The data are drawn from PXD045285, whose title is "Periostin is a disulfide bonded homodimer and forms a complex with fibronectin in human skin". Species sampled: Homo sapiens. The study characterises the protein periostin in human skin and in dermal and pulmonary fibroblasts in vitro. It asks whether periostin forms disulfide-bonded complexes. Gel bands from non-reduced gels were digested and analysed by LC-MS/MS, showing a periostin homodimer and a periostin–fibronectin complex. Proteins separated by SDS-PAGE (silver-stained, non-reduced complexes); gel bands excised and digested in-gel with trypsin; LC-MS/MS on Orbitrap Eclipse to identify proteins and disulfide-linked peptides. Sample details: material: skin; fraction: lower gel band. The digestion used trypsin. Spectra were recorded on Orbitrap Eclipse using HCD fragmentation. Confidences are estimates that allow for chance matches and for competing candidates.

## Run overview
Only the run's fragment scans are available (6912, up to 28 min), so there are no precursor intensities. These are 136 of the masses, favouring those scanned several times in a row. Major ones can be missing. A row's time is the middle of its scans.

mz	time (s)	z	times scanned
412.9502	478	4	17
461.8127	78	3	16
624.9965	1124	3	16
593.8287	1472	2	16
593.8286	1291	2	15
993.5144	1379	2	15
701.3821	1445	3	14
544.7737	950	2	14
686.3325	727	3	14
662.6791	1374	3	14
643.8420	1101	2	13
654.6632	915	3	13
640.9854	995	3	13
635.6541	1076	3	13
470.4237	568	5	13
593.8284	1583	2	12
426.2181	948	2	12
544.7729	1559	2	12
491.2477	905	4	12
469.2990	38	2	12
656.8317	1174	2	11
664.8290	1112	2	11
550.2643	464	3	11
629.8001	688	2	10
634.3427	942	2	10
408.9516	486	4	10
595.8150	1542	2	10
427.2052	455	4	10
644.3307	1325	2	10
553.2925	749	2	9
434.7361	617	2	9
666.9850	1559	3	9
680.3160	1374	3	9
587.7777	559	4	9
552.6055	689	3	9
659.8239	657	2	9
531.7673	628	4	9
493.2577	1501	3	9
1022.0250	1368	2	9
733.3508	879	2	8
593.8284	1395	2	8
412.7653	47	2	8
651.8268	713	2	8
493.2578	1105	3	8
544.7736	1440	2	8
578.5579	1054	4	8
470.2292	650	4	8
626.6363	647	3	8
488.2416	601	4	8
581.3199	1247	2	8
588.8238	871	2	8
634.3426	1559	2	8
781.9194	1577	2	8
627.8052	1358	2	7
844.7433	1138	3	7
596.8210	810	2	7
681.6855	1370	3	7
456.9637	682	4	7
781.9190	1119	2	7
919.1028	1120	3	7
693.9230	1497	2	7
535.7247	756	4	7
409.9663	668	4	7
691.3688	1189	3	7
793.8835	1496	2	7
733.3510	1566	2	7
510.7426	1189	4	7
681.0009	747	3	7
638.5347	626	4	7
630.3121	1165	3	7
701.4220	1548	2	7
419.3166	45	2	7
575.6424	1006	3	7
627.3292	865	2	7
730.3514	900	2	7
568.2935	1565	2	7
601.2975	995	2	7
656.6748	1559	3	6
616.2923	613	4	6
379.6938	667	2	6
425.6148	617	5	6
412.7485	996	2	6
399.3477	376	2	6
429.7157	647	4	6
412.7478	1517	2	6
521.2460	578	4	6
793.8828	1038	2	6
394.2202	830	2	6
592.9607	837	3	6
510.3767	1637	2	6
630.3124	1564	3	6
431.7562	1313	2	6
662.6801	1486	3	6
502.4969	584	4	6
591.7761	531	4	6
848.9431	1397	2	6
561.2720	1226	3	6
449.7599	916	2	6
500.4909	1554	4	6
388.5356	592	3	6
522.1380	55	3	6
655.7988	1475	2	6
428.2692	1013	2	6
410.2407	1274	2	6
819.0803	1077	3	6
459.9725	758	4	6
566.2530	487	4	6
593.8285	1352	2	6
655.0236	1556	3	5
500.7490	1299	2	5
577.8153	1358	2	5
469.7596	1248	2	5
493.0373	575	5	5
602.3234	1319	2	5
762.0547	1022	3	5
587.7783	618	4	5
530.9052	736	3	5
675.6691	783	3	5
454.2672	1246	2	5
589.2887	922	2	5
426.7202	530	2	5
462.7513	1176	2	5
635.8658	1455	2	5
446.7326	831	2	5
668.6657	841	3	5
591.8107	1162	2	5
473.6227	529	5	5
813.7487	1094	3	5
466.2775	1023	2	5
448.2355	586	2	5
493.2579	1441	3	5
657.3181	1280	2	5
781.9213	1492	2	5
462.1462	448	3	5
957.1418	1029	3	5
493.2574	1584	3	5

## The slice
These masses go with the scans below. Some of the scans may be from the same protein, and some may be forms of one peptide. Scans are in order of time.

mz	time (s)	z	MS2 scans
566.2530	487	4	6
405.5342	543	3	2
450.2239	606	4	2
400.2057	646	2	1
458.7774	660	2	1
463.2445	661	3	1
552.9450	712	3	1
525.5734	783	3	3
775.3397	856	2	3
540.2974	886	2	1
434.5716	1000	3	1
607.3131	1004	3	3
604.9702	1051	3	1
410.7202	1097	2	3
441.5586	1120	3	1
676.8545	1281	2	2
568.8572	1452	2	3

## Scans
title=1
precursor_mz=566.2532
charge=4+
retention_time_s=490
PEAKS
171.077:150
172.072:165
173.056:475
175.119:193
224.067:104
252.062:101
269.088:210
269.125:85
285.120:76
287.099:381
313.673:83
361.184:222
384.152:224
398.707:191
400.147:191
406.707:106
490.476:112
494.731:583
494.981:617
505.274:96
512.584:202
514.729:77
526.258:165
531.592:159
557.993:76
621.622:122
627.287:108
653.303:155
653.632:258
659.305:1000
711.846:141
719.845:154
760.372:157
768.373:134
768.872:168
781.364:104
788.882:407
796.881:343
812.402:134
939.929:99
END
First choice: DGNP(ox)GNDGPP(ox)GRDGQP(ox)GHKGER [20%]; or DGNPGNDGP(ox)P(ox)GRDGQP(ox)GHKGER [5%]
Peak annotations for the leading candidate:
171.08,int(P(ox)G)
172.07,int(GN)
173.06,b2
175.12,y1
269.09,b3-H2O
285.12,int(GNP(ox))
287.10,b3
313.67,y5++
361.18,y3
384.15,int(NDGP)
398.71,y7++
400.15,b4
494.73,y19++++
494.98,y19++++ M+1
526.26,y15+++
621.62,y18+++
627.29,int(P(ox)GRDGQ)
659.31,y19+++
711.85,y13++
760.37,y14++
788.88,y15++

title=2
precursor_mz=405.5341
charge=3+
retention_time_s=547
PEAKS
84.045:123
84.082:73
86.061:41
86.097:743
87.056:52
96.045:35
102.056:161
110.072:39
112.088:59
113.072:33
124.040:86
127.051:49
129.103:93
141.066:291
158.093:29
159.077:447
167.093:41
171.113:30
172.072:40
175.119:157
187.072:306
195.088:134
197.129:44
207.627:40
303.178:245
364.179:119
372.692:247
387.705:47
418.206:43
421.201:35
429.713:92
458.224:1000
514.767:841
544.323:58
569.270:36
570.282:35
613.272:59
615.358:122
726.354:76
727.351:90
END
First choice: GEIGNP(ox)GRDGAR [70%]
Peak annotations:
84.05,imm(E-H2O)
86.10,imm(L/I)
87.06,imm(N)
102.06,imm(E)
112.09,imm(R-NH3)
158.09,y1-NH3
159.08,a2
171.11,int(IG)
172.07,int(GN)
175.12,y1
187.07,b2
303.18,y3
364.18,y7-NH3++
372.69,y7++
418.21,y4
421.20,y8-NH3++
429.71,y8++
458.22,y9++
514.77,y10++
570.28,y11-H2O++
727.35,y7-NH3

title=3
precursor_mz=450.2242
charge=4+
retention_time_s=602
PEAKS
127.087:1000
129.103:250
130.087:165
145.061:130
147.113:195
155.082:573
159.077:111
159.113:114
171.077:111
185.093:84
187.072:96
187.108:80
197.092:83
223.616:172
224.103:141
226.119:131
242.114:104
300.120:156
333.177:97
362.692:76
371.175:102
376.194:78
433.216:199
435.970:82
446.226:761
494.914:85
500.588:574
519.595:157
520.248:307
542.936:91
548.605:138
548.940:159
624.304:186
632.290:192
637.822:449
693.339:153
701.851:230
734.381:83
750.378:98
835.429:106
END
First choice: unassigned

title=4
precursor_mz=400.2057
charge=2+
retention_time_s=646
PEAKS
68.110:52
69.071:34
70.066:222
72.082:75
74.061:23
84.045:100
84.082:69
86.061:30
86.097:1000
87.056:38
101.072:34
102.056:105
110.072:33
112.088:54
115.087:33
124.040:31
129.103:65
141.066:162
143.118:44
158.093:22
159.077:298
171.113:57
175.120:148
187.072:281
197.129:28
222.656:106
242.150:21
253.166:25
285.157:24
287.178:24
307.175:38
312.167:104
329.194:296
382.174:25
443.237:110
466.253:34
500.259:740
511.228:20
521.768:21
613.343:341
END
First choice: GEIGNPGR [95%]
Peak annotations:
70.07,imm(P)
84.05,imm(E-H2O)
86.10,imm(L/I)
87.06,imm(N)
102.06,imm(E)
112.09,imm(R-NH3)
143.12,int(IG-CO)
158.09,y1-NH3
159.08,a2
171.11,int(IG)
175.12,y1
187.07,b2
285.16,int(IGN)
307.18,y6++
312.17,y3-NH3
329.19,y3
443.24,y4
500.26,y5
613.34,y6

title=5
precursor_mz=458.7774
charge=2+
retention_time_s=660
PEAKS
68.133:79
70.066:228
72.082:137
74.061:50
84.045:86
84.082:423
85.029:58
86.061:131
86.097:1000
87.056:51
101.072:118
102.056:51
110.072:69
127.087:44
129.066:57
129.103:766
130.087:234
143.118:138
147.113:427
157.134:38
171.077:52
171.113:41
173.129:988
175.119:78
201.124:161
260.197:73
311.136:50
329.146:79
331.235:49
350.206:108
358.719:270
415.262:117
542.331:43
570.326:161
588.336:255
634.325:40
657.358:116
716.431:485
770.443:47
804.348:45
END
First choice: SLKEQAIK [99%]
Peak annotations:
84.05,imm(E-H2O)
84.08,imm(K-NH3)
86.10,imm(L/I)
101.07,imm(Q)
102.06,imm(E)
129.10,y1-H2O
130.09,y1-NH3
147.11,y1
173.13,a2
201.12,b2
260.20,y2
311.14,int(EQA-H2O)
329.15,int(EQA)
331.24,y3
350.21,y6-NH3++
358.72,y6++
415.26,y7++
570.33,y5-H2O
588.34,y5
657.36,b6
716.43,y6
770.44,b7

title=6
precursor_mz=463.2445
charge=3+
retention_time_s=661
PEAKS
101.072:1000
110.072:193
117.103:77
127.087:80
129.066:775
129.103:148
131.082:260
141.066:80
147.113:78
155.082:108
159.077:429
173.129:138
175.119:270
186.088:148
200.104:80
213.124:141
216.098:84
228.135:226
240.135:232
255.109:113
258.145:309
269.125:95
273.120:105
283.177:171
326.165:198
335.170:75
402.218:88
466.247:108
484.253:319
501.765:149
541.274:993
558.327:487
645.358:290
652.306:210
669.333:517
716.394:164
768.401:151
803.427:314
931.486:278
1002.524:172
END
First choice: GAGSIAGASASPK(cam)EK [70%]
Peak annotations:
101.07,a2
129.07,b2
129.10,y1-H2O
131.08,int(AS-CO)
141.07,int(AS-H2O)
147.11,y1
159.08,int(AS)
186.09,b3
200.10,int(AGA)
216.10,int(AGS)
255.11,b4-H2O
258.15,y2-H2O
273.12,b4
283.18,int(PK(cam))
402.22,y7++
466.25,y9++
501.77,y10++
558.33,y4
645.36,y5
716.39,y6
803.43,y7
931.49,y9
1002.52,y10

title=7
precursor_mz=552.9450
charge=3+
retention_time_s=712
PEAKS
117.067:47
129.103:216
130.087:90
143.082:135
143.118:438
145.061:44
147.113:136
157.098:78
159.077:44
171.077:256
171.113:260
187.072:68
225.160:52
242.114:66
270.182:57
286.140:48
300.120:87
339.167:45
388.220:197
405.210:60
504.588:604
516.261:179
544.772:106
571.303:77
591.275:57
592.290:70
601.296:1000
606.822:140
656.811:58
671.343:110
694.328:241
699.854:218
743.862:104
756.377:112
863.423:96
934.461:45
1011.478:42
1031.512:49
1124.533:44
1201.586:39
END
First choice: GLVGEP(ox)GPAGSKGESGNK [90%]
Peak annotations:
117.07,int(GS-CO)
129.10,y1-H2O
130.09,y1-NH3
143.08,int(P(ox)G-CO)
143.12,a2
145.06,int(GS)
147.11,y1
157.10,int(VG)
159.08,int(GE-CO)
171.08,int(P(ox)G)
171.11,b2
187.07,int(GE)
270.18,b3
286.14,int(VGE)
300.12,int(GEP(ox))
339.17,int(P(ox)GPA)
405.21,y4
516.26,y11++
544.77,y12++
591.28,y6
592.29,y13-H2O++
601.30,y13++
656.81,y14-H2O++
694.33,y15++
743.86,y16++
863.42,y9
934.46,y10
1031.51,y11
1201.59,y13

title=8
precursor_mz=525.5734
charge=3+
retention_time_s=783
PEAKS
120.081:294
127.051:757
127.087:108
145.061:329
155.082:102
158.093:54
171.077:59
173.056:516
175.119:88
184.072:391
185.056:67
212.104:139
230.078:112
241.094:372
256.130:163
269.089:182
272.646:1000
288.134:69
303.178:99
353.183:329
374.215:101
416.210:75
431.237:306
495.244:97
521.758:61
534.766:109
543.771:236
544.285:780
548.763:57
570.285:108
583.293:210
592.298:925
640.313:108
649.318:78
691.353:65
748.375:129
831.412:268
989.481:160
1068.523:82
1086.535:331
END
First choice: (cam)-GDGGPPGMTGFP(ox)GAAGR [40%]
Peak annotations:
120.08,imm(F)
158.09,y1-NH3
175.12,y1
212.10,int(GGP)
230.08,b2
269.09,b3-H2O
272.65,y6++
303.18,y3
374.22,y4
416.21,y9-H2O++
431.24,y5
544.29,y6
691.35,y7
748.38,y8
831.41,y9-H2O

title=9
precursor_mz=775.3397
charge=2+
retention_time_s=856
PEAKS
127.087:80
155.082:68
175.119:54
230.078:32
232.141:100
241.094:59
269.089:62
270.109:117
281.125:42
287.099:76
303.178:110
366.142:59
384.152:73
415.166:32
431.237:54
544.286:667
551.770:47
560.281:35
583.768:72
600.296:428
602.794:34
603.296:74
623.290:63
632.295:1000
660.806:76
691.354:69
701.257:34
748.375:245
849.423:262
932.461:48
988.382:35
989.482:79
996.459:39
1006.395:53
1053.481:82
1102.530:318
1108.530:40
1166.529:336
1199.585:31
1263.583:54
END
First choice: GDGGPP(ox)GM(ox)TGFP(ox)GAAGR [90%]
Peak annotations:
127.09,int(GP-CO)
155.08,int(GP)
175.12,y1
230.08,b3
232.14,y2
269.09,b4-H2O
287.10,b4
303.18,y3
366.14,b5-H2O
384.15,b5
415.17,int(PP(ox)GM(ox))
431.24,y5
544.29,y6
551.77,y12-CH4SO++
583.77,y12++
600.30,y13-CH4SO++
623.29,y13-H2O++
632.30,y13++
660.81,y14++
691.35,y7
701.26,b8
748.38,y8
849.42,y9
932.46,y10-CH4SO
988.38,b11-H2O
989.48,y11-CH4SO
996.46,y10
1006.40,b11
1053.48,y11
1102.53,y12-CH4SO
1166.53,y12
1199.59,y13-CH4SO
1263.58,y13

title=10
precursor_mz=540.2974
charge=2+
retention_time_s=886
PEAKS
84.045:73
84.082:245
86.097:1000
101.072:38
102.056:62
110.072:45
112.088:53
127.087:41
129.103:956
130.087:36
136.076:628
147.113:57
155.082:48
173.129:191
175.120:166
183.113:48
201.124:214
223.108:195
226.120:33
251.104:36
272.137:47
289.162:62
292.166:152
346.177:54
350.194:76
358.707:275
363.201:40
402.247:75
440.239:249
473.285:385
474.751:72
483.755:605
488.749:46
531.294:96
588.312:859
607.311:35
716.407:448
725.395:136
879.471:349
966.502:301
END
First choice: ISYKDAINR [99%]
Peak annotations:
84.08,imm(K-NH3)
86.10,imm(L/I)
112.09,imm(R-NH3)
136.08,imm(Y)
173.13,a2
175.12,y1
183.11,b2-H2O
201.12,b2
223.11,int(SY-CO)
251.10,int(SY)
272.14,y2-NH3
289.16,y2
292.17,int(YK)
346.18,b3-H2O
350.19,y6-NH3++
358.71,y6++
402.25,y3
440.24,y7++
473.29,y4
474.75,y8-H2O++
483.76,y8++
531.29,precursor-H2O++
588.31,y5
607.31,b5
716.41,y6
879.47,y7
966.50,y8

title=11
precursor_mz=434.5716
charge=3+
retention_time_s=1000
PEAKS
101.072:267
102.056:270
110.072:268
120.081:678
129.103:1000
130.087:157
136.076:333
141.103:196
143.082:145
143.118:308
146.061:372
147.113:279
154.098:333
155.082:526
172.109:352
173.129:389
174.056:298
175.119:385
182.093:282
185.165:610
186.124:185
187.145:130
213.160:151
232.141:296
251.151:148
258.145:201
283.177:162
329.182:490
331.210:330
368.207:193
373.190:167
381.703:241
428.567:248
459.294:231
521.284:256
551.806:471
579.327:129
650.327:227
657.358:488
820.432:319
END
First choice: QAPGKGLEW(kyn)VGR [90%]
Peak annotations:
101.07,a1
102.06,imm(E)
172.11,a2
175.12,y1
182.09,b2-H2O
232.14,y2
283.18,int(PGK)
331.21,y3
368.21,y10+++
428.57,precursor-H2O+++
521.28,y4
551.81,y10++
650.33,y5
820.43,y7

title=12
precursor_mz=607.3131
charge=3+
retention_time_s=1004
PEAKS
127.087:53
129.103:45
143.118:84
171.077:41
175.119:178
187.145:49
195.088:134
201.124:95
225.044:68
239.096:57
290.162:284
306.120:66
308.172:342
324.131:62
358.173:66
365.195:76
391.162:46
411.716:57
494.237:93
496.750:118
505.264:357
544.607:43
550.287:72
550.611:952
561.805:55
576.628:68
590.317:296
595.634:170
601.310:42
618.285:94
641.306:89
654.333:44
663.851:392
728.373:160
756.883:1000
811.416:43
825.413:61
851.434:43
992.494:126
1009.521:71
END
First choice: GLHGEFGLP(ox)GPAGPRGER [35%]
Peak annotations:
143.12,a2
171.08,int(P(ox)G)
175.12,y1
195.09,int(HG)
290.16,b3-H2O
306.12,int(HGE-H2O)
308.17,b3
324.13,int(HGE)
365.20,b4
391.16,int(GEFG)
411.72,y8-NH3++
494.24,b5
496.75,y10-NH3++
505.26,y10++
550.61,y16+++
561.81,y11++
590.32,y12++
601.31,precursor-H2O+++
641.31,b6
654.33,y6-NH3
663.85,y13++
728.37,y14++
756.88,y15++
811.42,b8
825.41,y16++
992.49,y10-NH3
1009.52,y10

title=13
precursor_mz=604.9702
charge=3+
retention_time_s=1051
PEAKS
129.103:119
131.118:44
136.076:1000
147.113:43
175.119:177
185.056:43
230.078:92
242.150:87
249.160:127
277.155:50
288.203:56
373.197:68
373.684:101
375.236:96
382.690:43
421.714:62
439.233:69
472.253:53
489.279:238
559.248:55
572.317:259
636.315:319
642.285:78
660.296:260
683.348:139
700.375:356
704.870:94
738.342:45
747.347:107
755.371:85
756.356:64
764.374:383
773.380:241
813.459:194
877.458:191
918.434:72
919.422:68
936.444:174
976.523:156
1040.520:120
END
First choice: DNSKNTLYLQM(ox)NSLR [99%]
Peak annotations:
136.08,imm(Y)
175.12,y1
230.08,b2
242.15,int(LQ)
249.16,int(LY-CO)
277.16,int(LY)
288.20,y2
373.68,y6-H2O++
375.24,y3
382.69,y6++
439.23,y7++
472.25,y4-NH3
489.28,y4
559.25,b5
572.32,y5-CH4SO
636.32,y5
642.29,b6-H2O
660.30,b6
700.38,y6-CH4SO
747.35,y6-NH3
755.37,b7-H2O
756.36,b7-NH3
764.37,y6
773.38,b7
813.46,y7-CH4SO
877.46,y7
918.43,b8-H2O
919.42,b8-NH3
936.44,b8
976.52,y8-CH4SO
1040.52,y8

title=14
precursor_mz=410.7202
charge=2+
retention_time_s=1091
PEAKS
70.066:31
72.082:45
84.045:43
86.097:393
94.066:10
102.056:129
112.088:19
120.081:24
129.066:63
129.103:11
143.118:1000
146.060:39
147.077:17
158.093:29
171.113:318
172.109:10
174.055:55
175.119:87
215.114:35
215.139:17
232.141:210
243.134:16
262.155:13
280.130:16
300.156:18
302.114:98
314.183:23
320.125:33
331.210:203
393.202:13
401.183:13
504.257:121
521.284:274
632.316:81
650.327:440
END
Compared with scan 11, the neutral mass is about 481.27 Da lighter. Recurring here: that scan's y1, y2, y3, y4 and y5.
First choice: GLEW(kyn)VGR [90%]
Peak annotations:
72.08,imm(V)
84.05,imm(E-H2O)
86.10,imm(L/I)
102.06,imm(E)
112.09,imm(R-NH3)
143.12,a2
158.09,y1-NH3
171.11,b2
175.12,y1
215.11,y2-NH3
215.14,int(LE-CO)
232.14,y2
243.13,int(LE)
300.16,b3
302.11,int(EW(kyn)-H2O)
314.18,y3-NH3
320.13,int(EW(kyn))
331.21,y3
504.26,y4-NH3
521.28,y4
632.32,y5-H2O
650.33,y5

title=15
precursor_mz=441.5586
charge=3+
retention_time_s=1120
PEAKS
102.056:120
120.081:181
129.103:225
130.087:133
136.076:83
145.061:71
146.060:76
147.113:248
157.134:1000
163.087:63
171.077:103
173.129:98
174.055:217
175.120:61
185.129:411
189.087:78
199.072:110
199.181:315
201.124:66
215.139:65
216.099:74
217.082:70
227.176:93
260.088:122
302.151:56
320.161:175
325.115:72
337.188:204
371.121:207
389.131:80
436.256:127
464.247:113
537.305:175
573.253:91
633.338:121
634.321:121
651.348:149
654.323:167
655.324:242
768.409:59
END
First choice: ALESGDVNTVW(kyn)K [90%]
Peak annotations:
102.06,imm(E)
129.10,y1-H2O
130.09,y1-NH3
145.06,int(SG)
147.11,y1
157.13,a2
173.13,int(TV-CO)
185.13,b2
189.09,int(ES-CO)
199.07,int(ES-H2O)
201.12,int(TV)
216.10,int(NT)
217.08,int(ES)
260.09,int(SGD)
320.16,y2-NH3
337.19,y2
389.13,int(ESGD)
436.26,y3
537.31,y4
573.25,b6
633.34,y5-H2O
634.32,y5-NH3
651.35,y5

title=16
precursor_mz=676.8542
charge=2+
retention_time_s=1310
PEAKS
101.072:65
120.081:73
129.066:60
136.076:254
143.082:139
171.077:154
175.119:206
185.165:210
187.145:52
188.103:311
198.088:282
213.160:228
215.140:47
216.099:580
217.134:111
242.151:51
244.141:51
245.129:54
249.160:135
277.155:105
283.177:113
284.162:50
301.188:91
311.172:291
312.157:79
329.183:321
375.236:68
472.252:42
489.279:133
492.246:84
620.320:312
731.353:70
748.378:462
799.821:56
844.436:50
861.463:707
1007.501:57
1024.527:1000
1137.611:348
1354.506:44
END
Against scan 13, this peptide measures about 460.19 Da lighter. Recurring here: scan 13's y1, y3 and y4.
First choice: NTLYLQMNSLR [99%]
Peak annotations:
101.07,imm(Q)
136.08,imm(Y)
175.12,y1
187.15,int(TL-CO)
188.10,a2
198.09,b2-H2O
215.14,int(TL)
216.10,b2
242.15,int(LQ)
249.16,int(LY-CO)
277.16,int(LY)
301.19,a3
311.17,b3-H2O
312.16,b3-NH3
329.18,b3
375.24,y3
472.25,y4-NH3
489.28,y4
492.25,b4
620.32,y5
731.35,y6-NH3
748.38,y6
844.44,y7-NH3
861.46,y7
1007.50,y8-NH3
1024.53,y8
1137.61,y9

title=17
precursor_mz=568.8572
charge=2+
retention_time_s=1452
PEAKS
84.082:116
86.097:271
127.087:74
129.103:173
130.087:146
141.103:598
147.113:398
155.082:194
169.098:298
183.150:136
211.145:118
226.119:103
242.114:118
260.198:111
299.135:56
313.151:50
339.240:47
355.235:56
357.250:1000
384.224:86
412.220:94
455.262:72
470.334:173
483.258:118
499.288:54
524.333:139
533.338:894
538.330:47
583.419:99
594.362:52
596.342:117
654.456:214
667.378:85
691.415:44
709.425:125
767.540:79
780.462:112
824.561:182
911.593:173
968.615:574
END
First choice: APGSGLALLPLK [99%]
Peak annotations:
84.08,imm(K-NH3)
86.10,imm(L/I)
127.09,int(PG-CO)
129.10,y1-H2O
130.09,y1-NH3
141.10,a2
147.11,y1
155.08,int(PG)
169.10,b2
183.15,int(LP-CO)
211.15,int(LP)
226.12,b3
242.11,int(PGS)
260.20,y2
299.14,int(PGSG)
313.15,b4
339.24,y3-H2O
355.24,int(GLAL)
357.25,y3
412.22,int(PGSGL)
455.26,a6
470.33,y4
483.26,b6
524.33,y11-H2O++
533.34,y11++
583.42,y5
654.46,y6
667.38,b8
767.54,y7
780.46,b9
824.56,y8
911.59,y9
968.62,y10

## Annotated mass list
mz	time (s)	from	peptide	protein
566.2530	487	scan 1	DGNP(ox)GNDGPP(ox)GRDGQP(ox)GHKGER (only a guess)	COL1A2, if the peptide is right
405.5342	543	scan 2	GEIGNP(ox)GRDGAR (uncertain)	COL1A2, if the peptide is right
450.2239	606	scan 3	no label	-
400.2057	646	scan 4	GEIGNPGR	COL1A2
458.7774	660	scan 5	SLKEQAIK	DSP
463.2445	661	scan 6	GAGSIAGASASPK(cam)EK (uncertain)	DSP, if the peptide is right
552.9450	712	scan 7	GLVGEP(ox)GPAGSKGESGNK	COL1A2
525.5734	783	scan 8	(cam)-GDGGPPGMTGFP(ox)GAAGR (only a guess)	COL1A2, if the peptide is right
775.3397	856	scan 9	GDGGPP(ox)GM(ox)TGFP(ox)GAAGR	COL1A2
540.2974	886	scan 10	ISYKDAINR	DSP
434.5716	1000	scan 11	QAPGKGLEW(kyn)VGR	IGHV3-72 (or a close relative)
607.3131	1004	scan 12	GLHGEFGLP(ox)GPAGPRGER (only a guess)	COL1A2, if the peptide is right
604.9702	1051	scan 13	DNSKNTLYLQM(ox)NSLR	IGHV3-30-3 (or a close relative)
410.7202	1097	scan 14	GLEW(kyn)VGR	IGHV3-72 (or a close relative)
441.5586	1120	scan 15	ALESGDVNTVW(kyn)K	IQGAP1
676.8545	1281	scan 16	NTLYLQMNSLR	IGHV3-30-3 (or a close relative)
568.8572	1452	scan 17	APGSGLALLPLK	EPPK1

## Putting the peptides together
- Scans 4, 7 and 9: 3 peptides of Collagen alpha-2(I) chain (COL1A2, P08123). These scans cover residues 343-360, 664-671 and 778-794 of its 1366 residues. Scans 1, 2, 8 and 12 may belong here too.
- Scans 5 and 10: 2 peptides of Desmoplakin (DSP, P15924). These scans cover residues 1604-1611 and 2783-2791 of its 2871 residues. Scan 6 may belong here too.
- Scans 11 and 14: 2 peptides of Immunoglobulin heavy variable 3-72 (IGHV3-72, A0A0B4J1Y9). These scans cover residues 58-69 of its 119 residues. Each could also come from a close relative.
- Scans 13 and 16: 2 peptides of Immunoglobulin heavy variable 3-30-3 (IGHV3-30-3, P0DP02). These scans cover residues 92-106 of its 117 residues. Each could also come from a close relative.